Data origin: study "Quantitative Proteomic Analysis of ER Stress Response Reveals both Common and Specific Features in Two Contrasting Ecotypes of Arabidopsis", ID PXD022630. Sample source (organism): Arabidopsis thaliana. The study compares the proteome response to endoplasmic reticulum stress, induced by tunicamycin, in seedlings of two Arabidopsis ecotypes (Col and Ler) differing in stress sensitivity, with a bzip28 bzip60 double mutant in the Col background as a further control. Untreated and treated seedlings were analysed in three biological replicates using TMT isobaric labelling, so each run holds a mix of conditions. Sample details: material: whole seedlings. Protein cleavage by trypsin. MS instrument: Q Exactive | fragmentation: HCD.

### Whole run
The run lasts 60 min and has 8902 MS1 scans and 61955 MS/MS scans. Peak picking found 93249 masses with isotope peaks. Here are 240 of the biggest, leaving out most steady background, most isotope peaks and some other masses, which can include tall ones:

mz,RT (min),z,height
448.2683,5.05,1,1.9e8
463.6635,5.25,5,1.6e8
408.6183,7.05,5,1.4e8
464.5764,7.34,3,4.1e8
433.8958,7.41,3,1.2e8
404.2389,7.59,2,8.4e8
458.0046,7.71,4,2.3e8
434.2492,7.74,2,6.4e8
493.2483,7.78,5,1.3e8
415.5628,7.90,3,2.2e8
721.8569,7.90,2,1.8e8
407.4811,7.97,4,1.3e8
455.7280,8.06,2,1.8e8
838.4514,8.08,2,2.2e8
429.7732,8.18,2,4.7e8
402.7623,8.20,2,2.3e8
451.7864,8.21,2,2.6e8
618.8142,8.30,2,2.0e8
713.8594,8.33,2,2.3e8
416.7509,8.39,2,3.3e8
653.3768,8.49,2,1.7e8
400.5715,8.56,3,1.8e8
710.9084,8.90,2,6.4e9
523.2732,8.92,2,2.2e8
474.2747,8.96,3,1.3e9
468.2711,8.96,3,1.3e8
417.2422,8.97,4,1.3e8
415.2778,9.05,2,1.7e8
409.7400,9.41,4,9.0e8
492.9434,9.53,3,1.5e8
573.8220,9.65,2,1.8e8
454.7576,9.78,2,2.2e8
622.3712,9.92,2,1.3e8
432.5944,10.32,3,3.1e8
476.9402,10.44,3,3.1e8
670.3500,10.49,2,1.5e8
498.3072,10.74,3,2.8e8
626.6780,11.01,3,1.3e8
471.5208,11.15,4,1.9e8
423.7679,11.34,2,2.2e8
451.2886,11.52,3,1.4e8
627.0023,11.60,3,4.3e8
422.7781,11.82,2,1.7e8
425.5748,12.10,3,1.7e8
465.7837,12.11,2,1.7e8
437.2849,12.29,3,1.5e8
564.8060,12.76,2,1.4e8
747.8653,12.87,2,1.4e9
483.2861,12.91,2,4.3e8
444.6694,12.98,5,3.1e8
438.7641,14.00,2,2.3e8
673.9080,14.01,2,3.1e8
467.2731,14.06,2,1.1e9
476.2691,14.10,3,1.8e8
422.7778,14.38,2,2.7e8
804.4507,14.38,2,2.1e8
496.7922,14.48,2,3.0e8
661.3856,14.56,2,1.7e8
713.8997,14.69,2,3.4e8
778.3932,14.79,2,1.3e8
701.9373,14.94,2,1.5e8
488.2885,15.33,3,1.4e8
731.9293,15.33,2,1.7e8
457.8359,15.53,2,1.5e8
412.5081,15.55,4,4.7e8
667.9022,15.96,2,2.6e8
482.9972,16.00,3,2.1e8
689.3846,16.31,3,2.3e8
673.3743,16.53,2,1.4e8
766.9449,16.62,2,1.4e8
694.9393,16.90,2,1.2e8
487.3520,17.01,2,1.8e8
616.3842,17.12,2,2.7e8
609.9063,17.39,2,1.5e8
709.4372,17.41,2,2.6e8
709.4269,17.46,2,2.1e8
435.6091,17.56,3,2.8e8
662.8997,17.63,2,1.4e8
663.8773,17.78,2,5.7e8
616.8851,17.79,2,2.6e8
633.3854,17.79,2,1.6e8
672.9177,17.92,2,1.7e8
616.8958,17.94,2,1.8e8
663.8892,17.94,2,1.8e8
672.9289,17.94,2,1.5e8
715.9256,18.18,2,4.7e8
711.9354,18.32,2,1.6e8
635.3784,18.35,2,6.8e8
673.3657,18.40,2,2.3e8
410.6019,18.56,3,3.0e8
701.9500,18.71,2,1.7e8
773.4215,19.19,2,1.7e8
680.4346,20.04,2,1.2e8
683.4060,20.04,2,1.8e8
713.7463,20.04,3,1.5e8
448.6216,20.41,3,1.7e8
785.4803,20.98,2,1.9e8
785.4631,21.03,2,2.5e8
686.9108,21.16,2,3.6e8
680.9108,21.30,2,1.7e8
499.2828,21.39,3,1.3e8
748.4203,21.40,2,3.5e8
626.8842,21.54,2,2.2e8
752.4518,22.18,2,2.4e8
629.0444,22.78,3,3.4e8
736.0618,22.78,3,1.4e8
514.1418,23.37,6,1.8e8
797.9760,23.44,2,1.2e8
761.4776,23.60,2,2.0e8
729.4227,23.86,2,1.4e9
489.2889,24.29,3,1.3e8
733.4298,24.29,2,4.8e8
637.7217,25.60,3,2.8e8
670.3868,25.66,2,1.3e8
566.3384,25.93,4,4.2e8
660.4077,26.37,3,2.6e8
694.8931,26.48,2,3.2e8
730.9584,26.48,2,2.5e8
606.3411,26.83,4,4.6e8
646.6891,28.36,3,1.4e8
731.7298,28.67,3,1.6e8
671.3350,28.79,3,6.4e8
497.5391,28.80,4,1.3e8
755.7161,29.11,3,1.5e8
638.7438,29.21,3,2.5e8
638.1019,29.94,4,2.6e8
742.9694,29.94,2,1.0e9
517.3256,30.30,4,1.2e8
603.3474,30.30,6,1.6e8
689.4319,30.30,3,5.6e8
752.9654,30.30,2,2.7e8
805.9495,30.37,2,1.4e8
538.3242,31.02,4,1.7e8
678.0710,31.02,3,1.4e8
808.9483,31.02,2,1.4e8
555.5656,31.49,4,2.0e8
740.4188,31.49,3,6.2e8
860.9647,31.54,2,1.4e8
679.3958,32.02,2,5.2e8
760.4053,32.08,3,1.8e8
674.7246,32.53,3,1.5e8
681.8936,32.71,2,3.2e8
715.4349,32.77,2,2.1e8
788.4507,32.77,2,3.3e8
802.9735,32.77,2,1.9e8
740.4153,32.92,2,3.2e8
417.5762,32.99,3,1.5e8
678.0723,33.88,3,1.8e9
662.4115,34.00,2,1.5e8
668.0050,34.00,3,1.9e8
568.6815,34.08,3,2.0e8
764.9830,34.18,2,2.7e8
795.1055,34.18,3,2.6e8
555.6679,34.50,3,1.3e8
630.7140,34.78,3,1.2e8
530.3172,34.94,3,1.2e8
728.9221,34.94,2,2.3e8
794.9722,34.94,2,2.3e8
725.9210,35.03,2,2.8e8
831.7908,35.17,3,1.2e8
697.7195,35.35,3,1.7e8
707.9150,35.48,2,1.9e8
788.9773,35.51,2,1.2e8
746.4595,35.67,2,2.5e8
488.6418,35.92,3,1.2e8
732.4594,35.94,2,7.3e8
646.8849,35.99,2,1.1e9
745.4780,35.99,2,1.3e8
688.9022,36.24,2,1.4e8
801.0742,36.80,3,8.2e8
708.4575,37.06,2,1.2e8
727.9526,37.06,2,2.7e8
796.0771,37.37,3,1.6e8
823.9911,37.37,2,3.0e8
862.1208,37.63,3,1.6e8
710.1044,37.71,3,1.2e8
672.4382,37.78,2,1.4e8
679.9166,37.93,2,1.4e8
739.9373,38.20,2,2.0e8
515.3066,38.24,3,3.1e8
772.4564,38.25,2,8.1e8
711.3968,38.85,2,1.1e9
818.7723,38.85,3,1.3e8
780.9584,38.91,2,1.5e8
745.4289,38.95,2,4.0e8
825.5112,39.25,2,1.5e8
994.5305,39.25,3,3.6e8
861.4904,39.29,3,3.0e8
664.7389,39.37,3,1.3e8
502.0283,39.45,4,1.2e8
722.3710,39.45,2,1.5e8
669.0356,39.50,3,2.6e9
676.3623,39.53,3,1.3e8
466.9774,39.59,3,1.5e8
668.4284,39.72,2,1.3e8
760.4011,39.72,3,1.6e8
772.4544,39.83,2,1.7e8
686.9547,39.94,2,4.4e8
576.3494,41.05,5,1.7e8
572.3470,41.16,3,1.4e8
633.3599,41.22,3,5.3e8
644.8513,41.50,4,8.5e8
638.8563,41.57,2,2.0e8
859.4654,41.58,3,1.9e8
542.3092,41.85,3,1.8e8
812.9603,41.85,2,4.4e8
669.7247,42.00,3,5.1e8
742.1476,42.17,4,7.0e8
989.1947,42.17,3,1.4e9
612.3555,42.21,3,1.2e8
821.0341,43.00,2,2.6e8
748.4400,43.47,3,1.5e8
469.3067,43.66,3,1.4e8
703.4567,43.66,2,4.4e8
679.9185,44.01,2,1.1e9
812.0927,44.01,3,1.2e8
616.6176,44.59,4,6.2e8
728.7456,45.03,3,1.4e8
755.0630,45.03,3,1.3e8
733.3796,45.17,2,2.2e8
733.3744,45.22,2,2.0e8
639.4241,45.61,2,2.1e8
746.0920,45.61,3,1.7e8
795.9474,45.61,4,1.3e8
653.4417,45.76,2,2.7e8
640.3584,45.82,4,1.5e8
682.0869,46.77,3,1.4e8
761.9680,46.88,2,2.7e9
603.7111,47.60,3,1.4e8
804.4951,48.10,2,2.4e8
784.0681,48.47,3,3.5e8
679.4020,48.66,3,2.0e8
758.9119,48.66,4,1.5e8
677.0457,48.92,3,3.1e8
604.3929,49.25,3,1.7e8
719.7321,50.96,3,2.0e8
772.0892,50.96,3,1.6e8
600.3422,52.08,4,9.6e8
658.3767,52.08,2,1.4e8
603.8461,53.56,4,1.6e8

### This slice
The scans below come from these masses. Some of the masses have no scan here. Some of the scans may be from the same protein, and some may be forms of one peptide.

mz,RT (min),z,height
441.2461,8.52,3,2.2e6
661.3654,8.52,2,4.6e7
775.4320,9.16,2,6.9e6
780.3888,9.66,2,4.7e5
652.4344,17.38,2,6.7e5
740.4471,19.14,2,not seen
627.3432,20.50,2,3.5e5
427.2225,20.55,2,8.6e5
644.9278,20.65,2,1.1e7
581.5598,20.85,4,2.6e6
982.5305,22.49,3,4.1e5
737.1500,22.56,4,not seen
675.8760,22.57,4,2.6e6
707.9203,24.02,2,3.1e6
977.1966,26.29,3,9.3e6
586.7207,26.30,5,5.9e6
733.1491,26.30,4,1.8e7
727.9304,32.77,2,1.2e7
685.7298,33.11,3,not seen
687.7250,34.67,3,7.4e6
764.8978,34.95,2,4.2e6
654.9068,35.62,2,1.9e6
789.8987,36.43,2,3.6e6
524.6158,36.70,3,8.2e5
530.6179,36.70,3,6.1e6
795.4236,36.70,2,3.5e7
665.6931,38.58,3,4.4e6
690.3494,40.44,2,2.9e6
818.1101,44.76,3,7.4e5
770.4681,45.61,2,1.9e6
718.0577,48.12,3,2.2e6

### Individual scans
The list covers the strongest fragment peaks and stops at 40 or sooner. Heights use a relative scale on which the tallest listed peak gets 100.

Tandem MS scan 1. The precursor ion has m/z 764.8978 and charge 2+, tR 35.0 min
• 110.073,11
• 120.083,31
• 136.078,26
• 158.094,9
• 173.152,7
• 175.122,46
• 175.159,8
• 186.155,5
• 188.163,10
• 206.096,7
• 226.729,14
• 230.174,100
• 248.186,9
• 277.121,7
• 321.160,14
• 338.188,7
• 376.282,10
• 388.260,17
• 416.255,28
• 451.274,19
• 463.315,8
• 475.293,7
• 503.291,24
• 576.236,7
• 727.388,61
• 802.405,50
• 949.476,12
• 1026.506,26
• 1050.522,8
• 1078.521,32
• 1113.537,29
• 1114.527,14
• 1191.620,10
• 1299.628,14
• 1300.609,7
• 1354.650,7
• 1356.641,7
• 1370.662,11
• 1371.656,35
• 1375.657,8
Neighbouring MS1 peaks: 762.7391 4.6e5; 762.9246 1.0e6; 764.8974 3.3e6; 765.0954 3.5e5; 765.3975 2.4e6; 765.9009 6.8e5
Putative peptide: (tmt)-WSPSDFELYR
Match probability: 99%
Explained peaks:
120.083	immonium F
136.078	immonium Y
158.094	y1-NH3
175.122	y1
230.174	intact tag
277.121	int FE
321.160	y2-NH3
338.188	y2
388.260	a1
416.255	b1
451.274	y3
475.293	a2
503.291	b2
576.236	int PSDFE
727.388	y5
802.405	b5
949.476	b6
1026.506	y8
1050.522	a7
1078.521	b7
1113.537	y9
1114.527	y9 13C

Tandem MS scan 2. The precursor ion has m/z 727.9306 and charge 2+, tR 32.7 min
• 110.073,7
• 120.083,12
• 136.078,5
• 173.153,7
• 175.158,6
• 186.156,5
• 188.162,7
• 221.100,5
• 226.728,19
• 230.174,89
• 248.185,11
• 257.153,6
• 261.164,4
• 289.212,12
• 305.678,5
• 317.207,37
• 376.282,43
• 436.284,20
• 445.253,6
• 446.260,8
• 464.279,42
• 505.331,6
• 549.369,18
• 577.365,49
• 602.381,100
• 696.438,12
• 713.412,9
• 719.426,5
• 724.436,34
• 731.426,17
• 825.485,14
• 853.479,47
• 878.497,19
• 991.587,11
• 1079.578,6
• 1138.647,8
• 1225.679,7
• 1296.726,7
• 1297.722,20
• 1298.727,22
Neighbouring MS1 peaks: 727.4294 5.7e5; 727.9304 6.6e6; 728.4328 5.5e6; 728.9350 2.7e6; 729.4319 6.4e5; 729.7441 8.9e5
Putative peptide: (tmt)-SFLFEPEK(tmt)
Match probability: 99%
Explained peaks:
120.083	immonium F
230.174	intact tag
261.164	int FL
289.212	a1
317.207	b1
376.282	y1
436.284	a2
464.279	b2
505.331	y2
549.369	a3
577.365	b3
602.381	y3
696.438	a4
713.412	y4-H2O
724.436	b4
731.426	y4
825.485	a5
853.479	b5
878.497	y5
991.587	y6
1079.578	b7
1138.647	y7

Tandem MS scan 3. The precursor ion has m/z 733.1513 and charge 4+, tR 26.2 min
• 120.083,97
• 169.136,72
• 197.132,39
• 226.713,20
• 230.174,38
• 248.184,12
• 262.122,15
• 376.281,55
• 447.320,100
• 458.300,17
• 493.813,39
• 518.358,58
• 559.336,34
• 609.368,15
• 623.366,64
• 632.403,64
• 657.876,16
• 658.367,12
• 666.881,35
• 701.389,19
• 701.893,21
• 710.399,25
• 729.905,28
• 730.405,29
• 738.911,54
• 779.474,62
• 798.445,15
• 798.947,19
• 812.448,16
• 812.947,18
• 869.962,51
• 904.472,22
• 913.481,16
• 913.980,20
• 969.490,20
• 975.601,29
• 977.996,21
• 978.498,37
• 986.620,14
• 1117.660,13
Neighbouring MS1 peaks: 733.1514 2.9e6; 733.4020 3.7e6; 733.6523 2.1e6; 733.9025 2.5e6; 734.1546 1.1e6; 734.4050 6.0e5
Putative peptide: (tmt)-K(tmt)AQEAMQSSGFDSEPVFNAAK(tmt)
Match probability: 99%
Explained peaks:
120.083	immonium F
169.136	int PV-CO
197.132	int PV
230.174	intact tag
262.122	int FN
376.281	y1
447.320	y2
493.813	b5(2+)
518.358	y3
559.336	b6(2+)
623.366	b7(2+)
632.403	y4
657.876	b8-H2O(2+)
658.367	b8-NH3(2+)
666.881	b8(2+)
701.389	b9-H2O(2+)
701.893	b9-H2O(2+) 13C
710.399	b9(2+)
729.905	b10-H2O(2+)
730.405	b10-H2O(2+) 13C
738.911	b10(2+)
779.474	y5
812.448	b11(2+)
812.947	b11(2+) 13C
869.962	b12(2+)
904.472	b13-H2O(2+)
913.481	b13(2+)
913.980	b13(2+) 13C
969.490	b14-NH3(2+)
975.601	y7
977.996	b14(2+)
978.498	b14(2+) 13C
986.620	b5
1117.660	b6

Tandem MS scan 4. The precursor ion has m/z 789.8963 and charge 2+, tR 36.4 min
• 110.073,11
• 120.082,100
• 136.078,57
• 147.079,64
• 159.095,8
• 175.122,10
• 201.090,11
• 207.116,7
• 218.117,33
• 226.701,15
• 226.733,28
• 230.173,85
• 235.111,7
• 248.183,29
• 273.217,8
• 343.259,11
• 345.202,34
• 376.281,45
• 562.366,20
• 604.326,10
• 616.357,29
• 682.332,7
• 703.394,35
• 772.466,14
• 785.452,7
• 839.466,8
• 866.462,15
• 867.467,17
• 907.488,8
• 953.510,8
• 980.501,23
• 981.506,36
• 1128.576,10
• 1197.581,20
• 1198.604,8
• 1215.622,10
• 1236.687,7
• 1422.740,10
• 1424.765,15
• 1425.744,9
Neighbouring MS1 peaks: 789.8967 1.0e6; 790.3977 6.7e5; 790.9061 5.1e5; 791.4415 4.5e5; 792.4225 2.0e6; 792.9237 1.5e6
Putative peptide: (tmt)-LGTDSYNFSFAQ
Match probability: 99%
Explained peaks:
120.082	immonium F
136.078	immonium Y
147.079	y1
201.090	y2-NH3
207.116	int FS-CO
218.117	y2
230.173	intact tag
235.111	int FS
343.259	b1
616.357	b4
703.394	b5
866.462	b6
980.501	b7
1197.581	b9-NH3
1198.604	b9-NH3 13C

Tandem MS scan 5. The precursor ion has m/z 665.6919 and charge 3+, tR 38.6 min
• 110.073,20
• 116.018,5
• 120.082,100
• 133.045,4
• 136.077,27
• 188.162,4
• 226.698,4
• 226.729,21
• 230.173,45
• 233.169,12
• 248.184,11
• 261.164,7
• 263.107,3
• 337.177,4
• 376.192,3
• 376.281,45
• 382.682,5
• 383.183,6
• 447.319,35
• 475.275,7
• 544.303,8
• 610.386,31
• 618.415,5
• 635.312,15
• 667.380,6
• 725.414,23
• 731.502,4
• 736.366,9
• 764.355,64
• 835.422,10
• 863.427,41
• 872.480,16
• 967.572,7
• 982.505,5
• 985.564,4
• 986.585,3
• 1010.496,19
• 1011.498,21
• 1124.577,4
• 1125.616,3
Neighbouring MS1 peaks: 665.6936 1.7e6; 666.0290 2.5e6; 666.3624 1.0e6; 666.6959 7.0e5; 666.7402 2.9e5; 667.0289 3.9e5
Putative peptide: (tmt)-TSGC(cam)EVFLFDYAK(tmt)
Match probability: 99%
Explained peaks:
120.082	immonium F
133.045	immonium C(cam)
136.077	immonium Y
230.173	intact tag
233.169	int FL-CO
261.164	int FL
263.107	int FD
376.192	int EVF
376.281	y1
447.319	y2
475.275	b3
610.386	y3
635.312	b4
725.414	y4
736.366	a5
764.355	b5
835.422	a6
863.427	b6
872.480	y5
982.505	a7
985.564	y6
1010.496	b7
1011.498	b7 13C

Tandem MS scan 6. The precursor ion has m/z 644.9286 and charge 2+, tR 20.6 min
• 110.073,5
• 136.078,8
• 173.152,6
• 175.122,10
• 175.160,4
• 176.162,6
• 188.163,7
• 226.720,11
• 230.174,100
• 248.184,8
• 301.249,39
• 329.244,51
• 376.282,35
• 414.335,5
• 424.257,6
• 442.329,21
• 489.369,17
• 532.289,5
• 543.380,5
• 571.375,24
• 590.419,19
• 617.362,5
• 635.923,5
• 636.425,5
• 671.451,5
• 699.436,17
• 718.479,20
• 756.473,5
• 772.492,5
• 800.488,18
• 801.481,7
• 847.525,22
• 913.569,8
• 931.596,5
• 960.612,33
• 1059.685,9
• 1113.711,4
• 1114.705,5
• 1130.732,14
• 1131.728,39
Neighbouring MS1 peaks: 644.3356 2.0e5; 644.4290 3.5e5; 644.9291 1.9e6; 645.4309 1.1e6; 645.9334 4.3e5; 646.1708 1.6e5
Putative peptide: (tmt)-VIEQTLK(tmt)
Match probability: 99%
Explained peaks:
230.174	intact tag
301.249	a1
329.244	b1
376.282	y1
414.335	a2
442.329	b2
489.369	y2
543.380	a3
571.375	b3
590.419	y3
635.923	precursor-H2O(2+)
636.425	precursor-H2O(2+) 13C
699.436	b4
718.479	y4
772.492	a5
800.488	b5
801.481	b5 13C
847.525	y5
913.569	b6
960.612	y6

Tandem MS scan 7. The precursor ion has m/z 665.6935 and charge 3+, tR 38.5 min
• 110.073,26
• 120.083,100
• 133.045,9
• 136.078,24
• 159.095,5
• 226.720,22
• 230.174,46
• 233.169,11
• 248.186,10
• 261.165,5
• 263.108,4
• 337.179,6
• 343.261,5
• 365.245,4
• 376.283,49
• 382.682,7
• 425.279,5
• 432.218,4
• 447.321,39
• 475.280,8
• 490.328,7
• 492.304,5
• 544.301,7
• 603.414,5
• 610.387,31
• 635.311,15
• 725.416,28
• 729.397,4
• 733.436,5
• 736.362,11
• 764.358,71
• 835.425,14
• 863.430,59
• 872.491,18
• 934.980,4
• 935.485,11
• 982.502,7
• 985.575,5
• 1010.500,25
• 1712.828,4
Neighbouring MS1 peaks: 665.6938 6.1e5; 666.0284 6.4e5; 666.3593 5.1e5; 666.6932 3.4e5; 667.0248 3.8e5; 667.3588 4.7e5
Same precursor as scan 5 and at about the same time. Shared peaks include scan 5's b6, b7, y1, y2, y3, y4, y5 and y6.
Putative peptide: (tmt)-TSGC(cam)EVFLFDYAK(tmt)
Match probability: 99%
Explained peaks:
120.083	immonium F
133.045	immonium C(cam)
136.078	immonium Y
230.174	intact tag
233.169	int FL-CO
261.165	int FL
263.108	int FD
376.283	y1
447.321	y2
475.280	b3
610.387	y3
635.311	b4
725.416	y4
736.362	a5
764.358	b5
835.425	a6
863.430	b6
872.491	y5
982.502	a7
985.575	y6
1010.500	b7

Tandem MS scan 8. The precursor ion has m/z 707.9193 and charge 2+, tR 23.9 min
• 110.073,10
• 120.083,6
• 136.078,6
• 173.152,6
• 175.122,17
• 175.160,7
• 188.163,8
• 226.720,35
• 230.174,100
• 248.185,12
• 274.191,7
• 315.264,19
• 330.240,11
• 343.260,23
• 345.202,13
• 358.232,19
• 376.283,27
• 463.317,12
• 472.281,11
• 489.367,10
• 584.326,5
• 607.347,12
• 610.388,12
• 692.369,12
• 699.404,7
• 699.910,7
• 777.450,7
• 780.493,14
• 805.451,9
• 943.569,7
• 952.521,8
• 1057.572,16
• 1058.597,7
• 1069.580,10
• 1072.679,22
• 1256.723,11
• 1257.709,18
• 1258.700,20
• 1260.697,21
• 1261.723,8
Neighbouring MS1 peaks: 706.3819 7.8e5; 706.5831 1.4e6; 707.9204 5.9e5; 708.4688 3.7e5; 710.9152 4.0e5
Putative peptide: (tmt)-QNYGLFSK(tmt)
Match probability: 99%
Explained peaks:
120.083	immonium F
136.078	immonium Y
230.174	intact tag
330.240	a1
358.232	b1
376.283	y1
463.317	y2
472.281	b2
607.347	a3
610.388	y3
692.369	b4
699.404	precursor-NH3(2+)
699.910	precursor-NH3(2+) 13C
777.450	a5
780.493	y5
805.451	b5
943.569	y6
952.521	b6

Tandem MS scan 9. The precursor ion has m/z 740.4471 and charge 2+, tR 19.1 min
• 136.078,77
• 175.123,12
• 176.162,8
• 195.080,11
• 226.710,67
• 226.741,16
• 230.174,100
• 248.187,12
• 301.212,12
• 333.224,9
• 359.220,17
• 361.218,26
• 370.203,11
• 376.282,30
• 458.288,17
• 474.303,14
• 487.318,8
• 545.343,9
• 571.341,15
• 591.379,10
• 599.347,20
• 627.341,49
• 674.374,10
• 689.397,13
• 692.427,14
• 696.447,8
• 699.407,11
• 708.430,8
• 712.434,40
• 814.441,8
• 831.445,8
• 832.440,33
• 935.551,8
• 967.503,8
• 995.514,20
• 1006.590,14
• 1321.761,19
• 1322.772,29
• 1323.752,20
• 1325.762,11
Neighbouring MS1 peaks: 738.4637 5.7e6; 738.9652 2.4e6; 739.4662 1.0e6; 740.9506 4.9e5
Putative peptide: (tmt)-MLAGSVTGGTK(tmt)
Match probability: 99%
Explained peaks:
230.174	intact tag
333.224	a1
361.218	b1
376.282	y1
474.303	b2
545.343	b3
591.379	y4
689.397	b5
692.427	y5
935.551	y8
1006.590	y9

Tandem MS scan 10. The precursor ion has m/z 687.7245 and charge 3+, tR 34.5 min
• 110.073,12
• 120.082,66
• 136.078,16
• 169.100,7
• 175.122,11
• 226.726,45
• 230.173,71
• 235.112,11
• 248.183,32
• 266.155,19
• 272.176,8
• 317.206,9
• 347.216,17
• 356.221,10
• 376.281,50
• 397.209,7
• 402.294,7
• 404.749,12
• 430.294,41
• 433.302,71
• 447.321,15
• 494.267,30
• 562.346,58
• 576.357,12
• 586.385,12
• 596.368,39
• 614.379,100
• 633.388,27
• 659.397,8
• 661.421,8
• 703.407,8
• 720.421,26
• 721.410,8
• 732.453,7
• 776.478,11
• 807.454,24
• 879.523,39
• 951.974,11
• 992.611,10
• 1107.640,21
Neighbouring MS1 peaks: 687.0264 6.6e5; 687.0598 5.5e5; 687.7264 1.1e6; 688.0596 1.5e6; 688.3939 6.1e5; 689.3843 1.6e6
Putative peptide: (tmt)-SLPSPPAIDFSSAEGK(tmt)
Match probability: 99%
Explained peaks:
120.082	immonium F
169.100	int PA
230.173	intact tag
235.112	int FS
266.155	int PPA
317.206	b1
376.281	y1
397.209	int PAID
402.294	a2
430.294	b2
433.302	y2
494.267	int PPAID
562.346	y3
586.385	a4
596.368	b4-H2O
614.379	b4
633.388	y4
720.421	y5
807.454	y6
879.523	b7
992.611	b8
1107.640	b9

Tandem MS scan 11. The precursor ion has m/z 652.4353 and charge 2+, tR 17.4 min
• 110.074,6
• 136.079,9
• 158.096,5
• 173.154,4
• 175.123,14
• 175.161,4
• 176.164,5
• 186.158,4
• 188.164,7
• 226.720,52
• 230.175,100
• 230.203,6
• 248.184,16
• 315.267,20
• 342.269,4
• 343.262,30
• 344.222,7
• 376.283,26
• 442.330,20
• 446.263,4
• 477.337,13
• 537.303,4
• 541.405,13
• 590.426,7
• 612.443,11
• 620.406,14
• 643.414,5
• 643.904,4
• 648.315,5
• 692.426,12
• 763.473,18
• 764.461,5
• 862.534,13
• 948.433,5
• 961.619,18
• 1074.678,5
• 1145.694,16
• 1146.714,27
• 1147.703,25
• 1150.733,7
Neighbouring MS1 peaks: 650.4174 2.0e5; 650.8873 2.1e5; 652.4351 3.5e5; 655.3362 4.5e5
Putative peptide: (tmt)-IVVAGGTTK(tmt)
Match probability: 99%
Explained peaks:
230.175	intact tag
315.267	a1
343.262	b1
376.283	y1
442.330	b2
477.337	y2
541.405	b3
612.443	b4
643.414	precursor-H2O(2+)
643.904	precursor-NH3(2+)
692.426	y5
763.473	y6
862.534	y7
961.619	y8

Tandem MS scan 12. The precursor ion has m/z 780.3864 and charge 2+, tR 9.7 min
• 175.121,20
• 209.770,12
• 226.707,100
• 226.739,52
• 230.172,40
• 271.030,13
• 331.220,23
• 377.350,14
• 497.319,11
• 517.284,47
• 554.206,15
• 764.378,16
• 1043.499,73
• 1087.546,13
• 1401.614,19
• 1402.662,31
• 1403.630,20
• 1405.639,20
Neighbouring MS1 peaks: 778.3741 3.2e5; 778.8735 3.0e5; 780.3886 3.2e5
Putative peptide: unassigned

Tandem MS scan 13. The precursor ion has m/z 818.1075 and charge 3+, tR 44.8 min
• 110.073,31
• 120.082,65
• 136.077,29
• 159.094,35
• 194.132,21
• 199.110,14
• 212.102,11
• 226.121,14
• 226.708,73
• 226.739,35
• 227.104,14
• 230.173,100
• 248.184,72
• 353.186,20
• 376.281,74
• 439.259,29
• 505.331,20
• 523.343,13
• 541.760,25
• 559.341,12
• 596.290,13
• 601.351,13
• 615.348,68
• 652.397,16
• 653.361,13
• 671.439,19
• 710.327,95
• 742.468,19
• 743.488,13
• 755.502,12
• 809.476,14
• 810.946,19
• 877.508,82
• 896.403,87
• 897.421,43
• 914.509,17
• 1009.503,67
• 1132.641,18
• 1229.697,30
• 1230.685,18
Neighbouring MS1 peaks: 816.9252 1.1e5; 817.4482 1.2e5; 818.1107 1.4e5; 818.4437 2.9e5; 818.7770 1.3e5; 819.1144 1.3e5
Putative peptide: (tmt)-SDYDWLLTPPGTPQFEK(tmt)
Match probability: 99%
Explained peaks:
120.082	immonium F
136.077	immonium Y
159.094	immonium W
199.110	int TP
226.121	int PQ
230.173	intact tag
353.186	int TPPG
376.281	y1
439.259	y5(2+)
505.331	y2
615.348	y9(2+)
652.397	y3
710.327	b4
877.508	y5
896.403	b5
897.421	b5 13C
1009.503	b6
1132.641	y8
1229.697	y9
1230.685	y9 13C

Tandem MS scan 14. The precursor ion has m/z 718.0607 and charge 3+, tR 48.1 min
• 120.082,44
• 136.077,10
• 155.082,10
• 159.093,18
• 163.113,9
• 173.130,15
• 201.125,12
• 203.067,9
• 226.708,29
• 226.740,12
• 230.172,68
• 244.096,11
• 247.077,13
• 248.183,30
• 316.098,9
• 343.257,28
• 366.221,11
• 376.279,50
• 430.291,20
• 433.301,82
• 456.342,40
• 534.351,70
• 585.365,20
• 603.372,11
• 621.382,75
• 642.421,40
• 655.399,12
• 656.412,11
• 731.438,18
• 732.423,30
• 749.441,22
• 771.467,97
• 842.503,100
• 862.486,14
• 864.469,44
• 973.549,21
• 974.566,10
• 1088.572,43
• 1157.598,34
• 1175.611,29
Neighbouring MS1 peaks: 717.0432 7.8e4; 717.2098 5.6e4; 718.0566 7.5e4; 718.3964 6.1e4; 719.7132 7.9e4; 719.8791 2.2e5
Putative peptide: (tmt)-LLWEAMDSIDQSTGK(tmt)
Match probability: 99%
Explained peaks:
159.093	immonium W
173.130	int SI-CO
201.125	int SI
203.067	int DS
230.172	intact tag
244.096	int DQ
247.077	int MD
343.257	b1
366.221	y5-H2O(2+)
376.279	y1
433.301	y2
456.342	b2
534.351	y3
603.372	y4-H2O
621.382	y4
642.421	b3
749.441	y5
771.467	b4
842.503	b5
864.469	y6
973.549	b6
974.566	b6 13C
1088.572	b7
1157.598	b8-H2O
1175.611	b8

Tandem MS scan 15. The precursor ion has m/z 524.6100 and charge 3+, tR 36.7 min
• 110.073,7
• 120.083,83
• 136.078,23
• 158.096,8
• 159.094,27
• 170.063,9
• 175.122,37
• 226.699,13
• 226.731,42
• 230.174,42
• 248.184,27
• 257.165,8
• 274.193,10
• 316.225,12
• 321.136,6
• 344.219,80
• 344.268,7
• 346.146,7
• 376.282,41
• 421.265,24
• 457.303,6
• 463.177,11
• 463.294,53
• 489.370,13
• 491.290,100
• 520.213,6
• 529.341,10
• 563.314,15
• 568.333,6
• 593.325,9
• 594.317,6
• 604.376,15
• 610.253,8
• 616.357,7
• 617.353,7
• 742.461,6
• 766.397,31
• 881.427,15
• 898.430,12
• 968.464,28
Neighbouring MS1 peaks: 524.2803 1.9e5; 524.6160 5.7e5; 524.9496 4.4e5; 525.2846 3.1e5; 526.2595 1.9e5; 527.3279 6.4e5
Putative peptide: (tmt)-NFISDDT(-h2o)FFVR
Match probability: 65%
Competing matches: (tmt)-NFISDD(-h2o)TFFVR (prob. 20%)
Positional isomers that this scan does not fully resolve.
Explained peaks for the leading candidate:
120.083	immonium F
158.096	y1-NH3
175.122	y1
230.174	intact tag
257.165	y2-NH3
274.193	y2
316.225	a1
344.219	b1
346.146	int DT(-h2o)F
421.265	y3
463.294	a2
491.290	b2
568.333	y4
604.376	b3
766.397	y6
881.427	y7
968.464	y8

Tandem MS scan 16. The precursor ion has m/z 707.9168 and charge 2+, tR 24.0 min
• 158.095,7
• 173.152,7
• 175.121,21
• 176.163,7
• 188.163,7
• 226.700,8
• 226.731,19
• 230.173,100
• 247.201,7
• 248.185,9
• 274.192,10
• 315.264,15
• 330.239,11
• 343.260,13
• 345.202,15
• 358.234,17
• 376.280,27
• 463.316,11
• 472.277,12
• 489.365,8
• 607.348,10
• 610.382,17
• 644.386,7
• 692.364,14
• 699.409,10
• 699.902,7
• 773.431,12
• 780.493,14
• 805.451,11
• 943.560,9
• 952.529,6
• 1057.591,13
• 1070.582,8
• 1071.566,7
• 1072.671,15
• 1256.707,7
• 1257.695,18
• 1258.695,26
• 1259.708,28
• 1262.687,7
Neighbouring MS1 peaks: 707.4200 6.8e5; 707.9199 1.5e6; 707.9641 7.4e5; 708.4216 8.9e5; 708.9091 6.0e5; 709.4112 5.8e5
Same precursor as scan 8 and at about the same time. Recurring here: scan 8's b4, b5, b6, y1, y2, y3, y5 and y6.
Putative peptide: (tmt)-QNYGLFSK(tmt)
Match probability: 99%
Explained peaks:
230.173	intact tag
330.239	a1
358.234	b1
376.280	y1
463.316	y2
472.277	b2
607.348	a3
610.382	y3
692.364	b4
699.409	precursor-NH3(2+)
699.902	precursor-NH3(2+) 13C
780.493	y5
805.451	b5
943.560	y6
952.529	b6
1057.591	y7

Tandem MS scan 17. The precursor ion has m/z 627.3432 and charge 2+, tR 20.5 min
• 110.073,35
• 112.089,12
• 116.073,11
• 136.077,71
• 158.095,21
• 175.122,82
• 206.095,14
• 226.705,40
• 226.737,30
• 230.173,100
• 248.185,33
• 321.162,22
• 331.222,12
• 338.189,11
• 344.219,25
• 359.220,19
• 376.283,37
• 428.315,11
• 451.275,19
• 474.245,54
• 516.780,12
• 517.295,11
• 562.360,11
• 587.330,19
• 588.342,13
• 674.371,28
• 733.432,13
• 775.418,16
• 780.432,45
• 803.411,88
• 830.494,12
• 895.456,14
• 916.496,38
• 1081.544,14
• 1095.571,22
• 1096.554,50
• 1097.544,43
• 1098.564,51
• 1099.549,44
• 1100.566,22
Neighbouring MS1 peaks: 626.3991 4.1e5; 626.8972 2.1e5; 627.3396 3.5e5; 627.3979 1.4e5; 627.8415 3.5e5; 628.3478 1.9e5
Putative peptide: (tmt)-EDLSELYR
Match probability: 99%
Explained peaks:
112.089	immonium R-NH3
136.077	immonium Y
158.095	y1-NH3
175.122	y1
230.173	intact tag
321.162	y2-NH3
331.222	a1
338.189	y2
359.220	b1
451.275	y3
474.245	b2
587.330	b3
588.342	b3 13C
674.371	b4
775.418	a5
780.432	y6
803.411	b5
895.456	y7
916.496	b6

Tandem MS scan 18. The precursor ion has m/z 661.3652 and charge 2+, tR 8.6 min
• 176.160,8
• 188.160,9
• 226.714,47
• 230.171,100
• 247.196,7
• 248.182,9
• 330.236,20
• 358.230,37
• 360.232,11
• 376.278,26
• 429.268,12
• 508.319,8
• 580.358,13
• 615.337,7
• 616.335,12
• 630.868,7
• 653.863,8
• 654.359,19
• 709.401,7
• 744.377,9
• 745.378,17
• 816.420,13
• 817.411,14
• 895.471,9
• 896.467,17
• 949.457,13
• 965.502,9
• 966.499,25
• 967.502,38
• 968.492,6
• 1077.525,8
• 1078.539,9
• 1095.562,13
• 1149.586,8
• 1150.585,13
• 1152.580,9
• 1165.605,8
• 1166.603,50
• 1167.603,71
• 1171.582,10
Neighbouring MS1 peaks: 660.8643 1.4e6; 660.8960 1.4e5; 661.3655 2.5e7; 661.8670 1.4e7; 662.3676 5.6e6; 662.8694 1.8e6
Putative peptide: (tmt)-QAGEEAMK(tmt)
Match probability: 90%
Explained peaks:
230.171	intact tag
330.236	a1
358.230	b1
376.278	y1
429.268	b2
615.337	b4
744.377	b5

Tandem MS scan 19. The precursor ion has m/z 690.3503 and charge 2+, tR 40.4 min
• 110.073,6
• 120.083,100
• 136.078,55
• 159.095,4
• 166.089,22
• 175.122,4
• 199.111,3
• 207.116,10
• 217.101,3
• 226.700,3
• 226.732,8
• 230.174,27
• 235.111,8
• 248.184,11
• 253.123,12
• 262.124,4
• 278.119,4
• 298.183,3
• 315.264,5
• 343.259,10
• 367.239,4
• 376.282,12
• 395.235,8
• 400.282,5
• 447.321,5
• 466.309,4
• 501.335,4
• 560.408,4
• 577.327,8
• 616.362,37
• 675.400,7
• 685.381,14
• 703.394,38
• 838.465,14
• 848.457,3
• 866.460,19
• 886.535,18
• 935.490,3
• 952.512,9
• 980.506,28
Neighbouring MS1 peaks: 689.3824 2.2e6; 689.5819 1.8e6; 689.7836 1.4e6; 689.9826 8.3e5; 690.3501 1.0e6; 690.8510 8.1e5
Against scan 4, this peptide measures about 199.09 Da lighter. The peaks in common include that scan's b1, b4, b5, b6 and b7.
Putative peptide: (tmt)-LGTDSYNFSF
Match probability: 99%
Explained peaks:
120.083	immonium F
136.078	immonium Y
166.089	y1
230.174	intact tag
235.111	y2-H2O
253.123	y2
262.124	int NF
278.119	int YN
315.264	a1
343.259	b1
400.282	b2
501.335	b3
616.362	b4
675.400	a5
685.381	b5-H2O
703.394	b5
838.465	a6
848.457	b6-H2O
866.460	b6
952.512	a7
980.506	b7

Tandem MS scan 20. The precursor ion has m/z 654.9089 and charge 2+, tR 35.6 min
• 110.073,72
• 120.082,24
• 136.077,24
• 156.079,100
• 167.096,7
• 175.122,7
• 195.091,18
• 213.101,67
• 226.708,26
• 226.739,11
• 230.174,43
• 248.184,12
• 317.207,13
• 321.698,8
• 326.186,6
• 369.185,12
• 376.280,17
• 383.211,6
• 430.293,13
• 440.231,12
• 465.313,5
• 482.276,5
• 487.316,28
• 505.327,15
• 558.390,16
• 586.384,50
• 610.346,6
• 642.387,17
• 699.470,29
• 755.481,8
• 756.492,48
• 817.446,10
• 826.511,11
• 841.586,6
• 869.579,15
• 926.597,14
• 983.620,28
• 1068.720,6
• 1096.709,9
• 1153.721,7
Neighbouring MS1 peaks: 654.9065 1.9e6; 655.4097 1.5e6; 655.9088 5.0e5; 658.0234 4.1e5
Putative peptide: (tmt)-SLGVIGLGGLGH
Match probability: 99%
Explained peaks:
110.073	immonium H
156.079	y1
195.091	y2-H2O
213.101	y2
230.174	intact tag
317.207	b1
326.186	y3
383.211	y4
430.293	b2
440.231	y5
487.316	b3
558.390	a4
586.384	b4
699.470	b5
756.492	b6
841.586	a7
869.579	b7
926.597	b8
983.620	b9
1068.720	a10
1096.709	b10
1153.721	b11

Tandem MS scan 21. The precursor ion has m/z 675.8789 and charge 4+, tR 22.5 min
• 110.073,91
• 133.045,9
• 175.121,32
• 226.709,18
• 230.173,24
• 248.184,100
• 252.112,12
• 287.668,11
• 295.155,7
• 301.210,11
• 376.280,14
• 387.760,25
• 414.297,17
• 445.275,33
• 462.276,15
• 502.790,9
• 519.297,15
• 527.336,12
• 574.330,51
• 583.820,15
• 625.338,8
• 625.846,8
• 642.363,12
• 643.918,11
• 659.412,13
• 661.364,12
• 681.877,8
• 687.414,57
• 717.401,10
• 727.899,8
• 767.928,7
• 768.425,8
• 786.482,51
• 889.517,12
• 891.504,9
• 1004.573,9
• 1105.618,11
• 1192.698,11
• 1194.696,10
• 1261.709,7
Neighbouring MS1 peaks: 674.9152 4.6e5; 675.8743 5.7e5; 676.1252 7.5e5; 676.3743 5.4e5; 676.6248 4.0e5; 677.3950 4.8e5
Putative peptide: unassigned

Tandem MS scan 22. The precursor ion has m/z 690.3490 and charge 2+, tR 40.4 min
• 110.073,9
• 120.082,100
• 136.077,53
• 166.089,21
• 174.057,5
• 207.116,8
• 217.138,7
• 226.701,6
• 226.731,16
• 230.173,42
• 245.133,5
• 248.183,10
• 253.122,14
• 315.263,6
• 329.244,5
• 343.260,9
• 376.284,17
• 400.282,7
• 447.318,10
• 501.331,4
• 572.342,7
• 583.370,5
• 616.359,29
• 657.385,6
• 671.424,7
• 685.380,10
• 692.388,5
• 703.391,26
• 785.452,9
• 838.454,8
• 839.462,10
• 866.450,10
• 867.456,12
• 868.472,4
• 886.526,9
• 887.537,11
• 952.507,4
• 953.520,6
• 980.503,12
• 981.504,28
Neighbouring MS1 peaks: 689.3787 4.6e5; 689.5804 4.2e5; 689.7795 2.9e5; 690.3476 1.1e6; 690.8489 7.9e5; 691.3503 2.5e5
Same precursor as scan 19 and at about the same time. Recurring here: that scan's b2, b3, b4, b5, b6, b7, y1 and y2.
Putative peptide: (tmt)-LGTDSYNFSF
Match probability: 99%
Explained peaks:
120.082	immonium F
136.077	immonium Y
166.089	y1
230.173	intact tag
253.122	y2
315.263	a1
343.260	b1
400.282	b2
501.331	b3
616.359	b4
685.380	b5-H2O
703.391	b5
838.454	a6
866.450	b6
952.507	a7
980.503	b7

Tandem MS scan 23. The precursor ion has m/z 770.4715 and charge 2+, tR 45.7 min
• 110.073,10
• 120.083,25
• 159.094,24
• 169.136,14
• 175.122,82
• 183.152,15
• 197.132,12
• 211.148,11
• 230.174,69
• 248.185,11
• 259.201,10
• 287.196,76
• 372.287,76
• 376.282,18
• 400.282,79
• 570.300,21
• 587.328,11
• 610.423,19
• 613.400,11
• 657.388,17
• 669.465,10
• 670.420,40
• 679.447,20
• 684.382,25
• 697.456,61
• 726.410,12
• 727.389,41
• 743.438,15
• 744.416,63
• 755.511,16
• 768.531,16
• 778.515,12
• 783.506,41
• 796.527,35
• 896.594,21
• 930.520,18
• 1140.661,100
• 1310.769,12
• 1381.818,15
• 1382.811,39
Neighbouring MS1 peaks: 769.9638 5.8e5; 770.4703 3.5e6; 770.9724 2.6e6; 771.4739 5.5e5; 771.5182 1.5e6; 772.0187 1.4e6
Putative peptide: (tmt)-GLPLSVPPFLDR
Match probability: 99%
Explained peaks:
120.083	immonium F
169.136	int VP-CO
175.122	y1
183.152	int LP-CO
197.132	int VP
211.148	int LP
230.174	intact tag
259.201	a1
287.196	b1
372.287	a2
400.282	b2
570.300	int PPFLD
610.423	b4
669.465	a5
679.447	b5-H2O
697.456	b5
726.410	y6-H2O
727.389	y6-NH3
744.416	y6
768.531	a6
778.515	b6-H2O
796.527	b6
930.520	y8
1140.661	y10

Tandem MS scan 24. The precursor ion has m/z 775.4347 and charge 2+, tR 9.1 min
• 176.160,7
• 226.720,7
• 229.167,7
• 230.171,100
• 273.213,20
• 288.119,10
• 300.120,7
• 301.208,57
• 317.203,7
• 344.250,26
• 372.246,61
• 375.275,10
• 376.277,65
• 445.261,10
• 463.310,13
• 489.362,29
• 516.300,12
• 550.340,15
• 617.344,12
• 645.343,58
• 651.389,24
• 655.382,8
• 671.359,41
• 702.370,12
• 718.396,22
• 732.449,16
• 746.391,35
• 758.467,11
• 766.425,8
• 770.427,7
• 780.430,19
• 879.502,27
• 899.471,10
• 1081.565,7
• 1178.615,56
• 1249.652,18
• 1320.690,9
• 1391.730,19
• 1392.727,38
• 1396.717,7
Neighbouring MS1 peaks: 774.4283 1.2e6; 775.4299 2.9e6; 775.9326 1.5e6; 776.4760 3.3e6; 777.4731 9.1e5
Putative peptide: (tmt)-AAPSDVETSSK(tmt)
Match probability: 99%
Explained peaks:
230.171	intact tag
273.213	a1
300.120	int PSD
301.208	b1
344.250	a2
372.246	b2
376.277	y1
463.310	y2
550.340	y3
651.389	y4
671.359	b5
766.425	precursor-H2O(2+)
770.427	b6
780.430	y5
879.502	y6
899.471	b7
1081.565	y8
1178.615	y9
1249.652	y10

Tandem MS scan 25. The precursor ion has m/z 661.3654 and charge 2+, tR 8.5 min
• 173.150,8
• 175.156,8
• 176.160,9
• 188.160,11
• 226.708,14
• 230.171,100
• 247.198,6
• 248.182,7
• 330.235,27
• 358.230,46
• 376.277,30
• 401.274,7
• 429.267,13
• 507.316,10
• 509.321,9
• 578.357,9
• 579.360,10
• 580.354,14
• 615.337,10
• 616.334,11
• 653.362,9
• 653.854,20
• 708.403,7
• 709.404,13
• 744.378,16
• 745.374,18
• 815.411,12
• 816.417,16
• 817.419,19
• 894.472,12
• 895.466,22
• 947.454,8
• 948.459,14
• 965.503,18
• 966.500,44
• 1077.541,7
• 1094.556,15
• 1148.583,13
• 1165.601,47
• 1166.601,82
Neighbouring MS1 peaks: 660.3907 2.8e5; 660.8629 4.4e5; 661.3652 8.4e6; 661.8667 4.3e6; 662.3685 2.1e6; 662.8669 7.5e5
The same precursor as scan 18 and at about the same time. Recurring here: scan 18's b1, b2, b4, b5 and y1.
Putative peptide: (tmt)-QAGEEAMK(tmt)
Match probability: 90%
Explained peaks:
230.171	intact tag
330.235	a1
358.230	b1
376.277	y1
401.274	a2
429.267	b2
507.316	y2
578.357	y3
615.337	b4
744.378	b5
815.411	b6

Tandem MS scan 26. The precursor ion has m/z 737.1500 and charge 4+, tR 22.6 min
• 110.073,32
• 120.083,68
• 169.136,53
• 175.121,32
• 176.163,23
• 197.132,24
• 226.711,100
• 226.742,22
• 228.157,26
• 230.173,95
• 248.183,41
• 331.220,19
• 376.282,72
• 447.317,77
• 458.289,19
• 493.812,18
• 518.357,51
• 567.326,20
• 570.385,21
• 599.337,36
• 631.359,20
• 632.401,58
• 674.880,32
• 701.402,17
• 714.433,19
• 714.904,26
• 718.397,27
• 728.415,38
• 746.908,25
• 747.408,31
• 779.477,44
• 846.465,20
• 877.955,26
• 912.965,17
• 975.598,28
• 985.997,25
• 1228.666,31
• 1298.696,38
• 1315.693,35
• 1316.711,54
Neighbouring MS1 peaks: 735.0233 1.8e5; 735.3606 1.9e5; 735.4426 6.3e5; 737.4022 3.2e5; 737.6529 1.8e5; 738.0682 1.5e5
Against scan 3, the neutral mass is about 15.99 Da heavier. The peaks in common include that scan's b5(2+), y1, y2, y3, y4, y5 and y7. Moved by the same mass, divided by the ion's charge: that scan's b6(2+) to 567.326, b7(2+) to 631.359, b8(2+) to 674.880, b9(2+) to 718.397, b10(2+) to 746.908.
Putative peptide: (tmt)-K(tmt)AQEAM(ox)QSSGFDSEPVFNAAK(tmt)
Match probability: 99%
Explained peaks:
120.083	immonium F
169.136	int PV-CO
197.132	int PV
230.173	intact tag
376.282	y1
447.317	y2
458.289	b4(2+)
493.812	b5(2+)
518.357	y3
567.326	b6(2+)
631.359	b7(2+)
632.401	y4
674.880	b8(2+)
718.397	b9(2+)
746.908	b10(2+)
747.408	b10(2+) 13C
779.477	y5
877.955	b12(2+)
912.965	b13-NH3(2+)
975.598	y7
985.997	b14(2+)

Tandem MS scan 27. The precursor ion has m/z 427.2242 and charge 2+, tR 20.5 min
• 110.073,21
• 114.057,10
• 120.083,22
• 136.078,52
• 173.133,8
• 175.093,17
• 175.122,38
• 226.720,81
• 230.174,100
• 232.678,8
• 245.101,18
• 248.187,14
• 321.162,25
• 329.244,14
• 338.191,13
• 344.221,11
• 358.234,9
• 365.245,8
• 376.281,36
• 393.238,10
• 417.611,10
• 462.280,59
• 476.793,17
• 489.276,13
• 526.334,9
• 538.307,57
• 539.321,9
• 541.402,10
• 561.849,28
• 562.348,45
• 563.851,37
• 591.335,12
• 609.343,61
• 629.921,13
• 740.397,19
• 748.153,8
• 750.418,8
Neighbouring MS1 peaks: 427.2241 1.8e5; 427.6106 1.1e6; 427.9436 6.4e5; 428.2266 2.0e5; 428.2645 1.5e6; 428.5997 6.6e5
Putative peptide: (ac)-AMASLYR
Match probability: 99%
Explained peaks:
114.057	b1
136.078	immonium Y
175.122	y1
245.101	b2
321.162	y2-NH3
338.191	y2
538.307	y4
591.335	y5-H2O
609.343	y5
740.397	y6

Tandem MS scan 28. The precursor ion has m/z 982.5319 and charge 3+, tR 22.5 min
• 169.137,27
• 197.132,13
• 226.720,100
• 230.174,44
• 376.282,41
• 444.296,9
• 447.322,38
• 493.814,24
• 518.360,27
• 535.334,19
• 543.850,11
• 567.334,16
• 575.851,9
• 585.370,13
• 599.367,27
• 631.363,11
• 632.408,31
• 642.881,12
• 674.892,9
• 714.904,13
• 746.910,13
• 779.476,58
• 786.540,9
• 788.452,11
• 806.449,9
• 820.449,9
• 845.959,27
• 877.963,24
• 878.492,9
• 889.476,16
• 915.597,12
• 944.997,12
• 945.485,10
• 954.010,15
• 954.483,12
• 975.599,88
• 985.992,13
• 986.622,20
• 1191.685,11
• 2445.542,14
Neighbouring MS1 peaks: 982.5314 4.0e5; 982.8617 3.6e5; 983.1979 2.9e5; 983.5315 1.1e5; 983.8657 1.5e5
The same neutral mass as scan 26, at another charge and at about the same time. The peaks in common include that scan's b12(2+), b14(2+), y1, y2, y3, y4, y5 and y7.
Putative peptide: (tmt)-K(tmt)AQEAM(ox)QSSGFDSEPVFNAAK(tmt)
Match probability: 99%
Explained peaks:
169.137	int PV-CO
197.132	int PV
230.174	intact tag
376.282	y1
447.322	y2
493.814	b5(2+)
518.360	y3
567.334	b6(2+)
631.363	b7(2+)
632.408	y4
674.892	b8(2+)
746.910	b10(2+)
779.476	y5
786.540	b3
820.449	b11(2+)
877.963	b12(2+)
915.597	b4
975.599	y7
985.992	b14(2+)
986.622	b5
1191.685	y9

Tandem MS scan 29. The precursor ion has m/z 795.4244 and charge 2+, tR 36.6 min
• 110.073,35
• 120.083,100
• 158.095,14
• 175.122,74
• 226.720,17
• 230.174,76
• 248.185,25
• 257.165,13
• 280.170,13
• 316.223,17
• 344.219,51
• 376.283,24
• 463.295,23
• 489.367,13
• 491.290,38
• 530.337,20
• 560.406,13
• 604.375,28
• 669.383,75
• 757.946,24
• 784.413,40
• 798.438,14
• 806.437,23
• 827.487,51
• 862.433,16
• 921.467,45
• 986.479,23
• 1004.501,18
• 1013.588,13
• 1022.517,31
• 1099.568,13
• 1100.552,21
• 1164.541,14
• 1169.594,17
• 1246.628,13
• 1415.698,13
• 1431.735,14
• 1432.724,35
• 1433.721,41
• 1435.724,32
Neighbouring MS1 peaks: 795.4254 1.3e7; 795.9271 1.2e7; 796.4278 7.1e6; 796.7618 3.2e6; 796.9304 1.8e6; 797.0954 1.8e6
Putative peptide: (tmt)-NFISDDTFFVR
Match probability: 99%
Explained peaks:
120.083	immonium F
158.095	y1-NH3
175.122	y1
230.174	intact tag
257.165	y2-NH3
316.223	a1
344.219	b1
463.295	a2
491.290	b2
604.375	b3
669.383	y5
784.413	y6
806.437	b5
921.467	b6
986.479	y8
1004.501	b7-H2O
1022.517	b7
1099.568	y9
1169.594	b8
1246.628	y10

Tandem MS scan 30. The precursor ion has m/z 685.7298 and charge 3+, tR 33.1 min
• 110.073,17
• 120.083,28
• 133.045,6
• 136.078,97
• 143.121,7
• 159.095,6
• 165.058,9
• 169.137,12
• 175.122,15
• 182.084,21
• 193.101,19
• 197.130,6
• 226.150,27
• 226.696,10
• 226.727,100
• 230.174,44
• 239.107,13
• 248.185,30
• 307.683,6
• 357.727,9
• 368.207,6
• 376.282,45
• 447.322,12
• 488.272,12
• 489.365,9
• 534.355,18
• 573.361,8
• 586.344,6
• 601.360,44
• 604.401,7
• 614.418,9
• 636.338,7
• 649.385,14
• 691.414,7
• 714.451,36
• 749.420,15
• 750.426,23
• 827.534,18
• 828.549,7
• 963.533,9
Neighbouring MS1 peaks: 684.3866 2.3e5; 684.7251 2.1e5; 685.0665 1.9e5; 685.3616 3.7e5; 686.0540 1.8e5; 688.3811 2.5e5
Putative peptide: (tmt)-GSNIIILDSYTDSAK(tmt)
Match probability: 99%
Explained peaks:
136.078	immonium Y
230.174	intact tag
376.282	y1
447.322	y2
488.272	b3
534.355	y3
573.361	a4
601.360	b4
649.385	y4
714.451	b5
750.426	y5
827.534	b6
828.549	b6 13C

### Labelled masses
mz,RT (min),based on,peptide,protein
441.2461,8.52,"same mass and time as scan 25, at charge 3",(tmt)-QAGEEAMK(tmt),CAS
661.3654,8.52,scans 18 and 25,(tmt)-QAGEEAMK(tmt),CAS
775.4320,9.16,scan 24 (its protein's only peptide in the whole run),(tmt)-AAPSDVETSSK(tmt),peptidylprolyl isomerase (A0A654EXL8) (rests on one peptide)
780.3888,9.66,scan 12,unknown,-
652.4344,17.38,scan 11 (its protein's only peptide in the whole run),(tmt)-IVVAGGTTK(tmt),At4g20390 (rests on one peptide)
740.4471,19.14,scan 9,(tmt)-MLAGSVTGGTK(tmt),CAD1
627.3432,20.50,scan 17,(tmt)-EDLSELYR,RDP1
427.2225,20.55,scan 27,(ac)-AMASLYR,PCS1
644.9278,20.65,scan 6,(tmt)-VIEQTLK(tmt),accD
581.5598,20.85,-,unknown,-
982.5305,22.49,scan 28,(tmt)-K(tmt)AQEAM(ox)QSSGFDSEPVFNAAK(tmt),CAS
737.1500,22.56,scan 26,(tmt)-K(tmt)AQEAM(ox)QSSGFDSEPVFNAAK(tmt),CAS
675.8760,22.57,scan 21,unknown,-
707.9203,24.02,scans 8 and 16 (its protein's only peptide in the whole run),(tmt)-QNYGLFSK(tmt),PHT1-1 (or a close relative) (rests on one peptide)
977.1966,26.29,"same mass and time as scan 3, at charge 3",(tmt)-K(tmt)AQEAMQSSGFDSEPVFNAAK(tmt),CAS
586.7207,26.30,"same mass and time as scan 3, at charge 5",(tmt)-K(tmt)AQEAMQSSGFDSEPVFNAAK(tmt),CAS
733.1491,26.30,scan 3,(tmt)-K(tmt)AQEAMQSSGFDSEPVFNAAK(tmt),CAS
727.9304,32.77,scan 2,(tmt)-SFLFEPEK(tmt),"glutamate-1-semialdehyde 2,1-aminomutase (A0A7G2ESI9)"
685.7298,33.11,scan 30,(tmt)-GSNIIILDSYTDSAK(tmt),CAS
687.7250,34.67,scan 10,(tmt)-SLPSPPAIDFSSAEGK(tmt),PCS1
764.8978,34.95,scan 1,(tmt)-WSPSDFELYR,RDP1
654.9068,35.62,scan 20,(tmt)-SLGVIGLGGLGH,CAD1
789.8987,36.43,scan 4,(tmt)-LGTDSYNFSFAQ,CAS
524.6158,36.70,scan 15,(tmt)-NFISDDT(-h2o)FFVR (site uncertain),accD
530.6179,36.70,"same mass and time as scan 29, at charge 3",(tmt)-NFISDDTFFVR,accD
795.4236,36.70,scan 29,(tmt)-NFISDDTFFVR,accD
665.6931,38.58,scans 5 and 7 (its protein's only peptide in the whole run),(tmt)-TSGC(cam)EVFLFDYAK(tmt),MSI2 (rests on one peptide)
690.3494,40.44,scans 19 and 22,(tmt)-LGTDSYNFSF,CAS
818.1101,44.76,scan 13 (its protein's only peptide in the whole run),(tmt)-SDYDWLLTPPGTPQFEK(tmt),Flocculation FLO11-like protein (A0A384L0R7) (rests on one peptide)
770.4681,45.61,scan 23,(tmt)-GLPLSVPPFLDR,"glutamate-1-semialdehyde 2,1-aminomutase (A0A7G2ESI9)"
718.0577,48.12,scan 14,(tmt)-LLWEAMDSIDQSTGK(tmt),PCS1

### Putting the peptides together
- Scans 1 and 17: 2 peptides of Ribosome assembly factor mrt4 (RDP1, Q94AK8). These scans cover residues 209-226 of its 235 residues.
- Scans 2 and 23: 2 peptides of glutamate-1-semialdehyde 2,1-aminomutase (AT9943_LOCUS13094, A0A7G2ESI9). These scans cover residues 182-193 and 233-240 of its 926 residues.
- Scans 3, 4, 18, 19, 22, 25, 26, 28 and 30: 5 peptides of Calcium sensing receptor, chloroplastic (CAS, Q9FN48). These scans cover residues 115-122, 134-154, 302-316 and 348-359 of its 387 residues.
- Scans 6, 15 and 29: 2 peptides of Acetyl-coenzyme A carboxylase carboxyl transferase subunit beta, chloroplastic (accD, P56765). These scans cover residues 77-87 and 435-441 of its 488 residues.
- Scans 9 and 20: 2 peptides of Probable cinnamyl alcohol dehydrogenase 1 (CAD1, Q9CAI3). These scans cover residues 184-195 and 294-304 of its 355 residues.
- Scans 10, 14 and 27: 3 peptides of Glutathione gamma-glutamylcysteinyltransferase 1 (PCS1, Q9S7Z3). These scans cover residues 2-8, 10-25 and 195-209 of its 485 residues.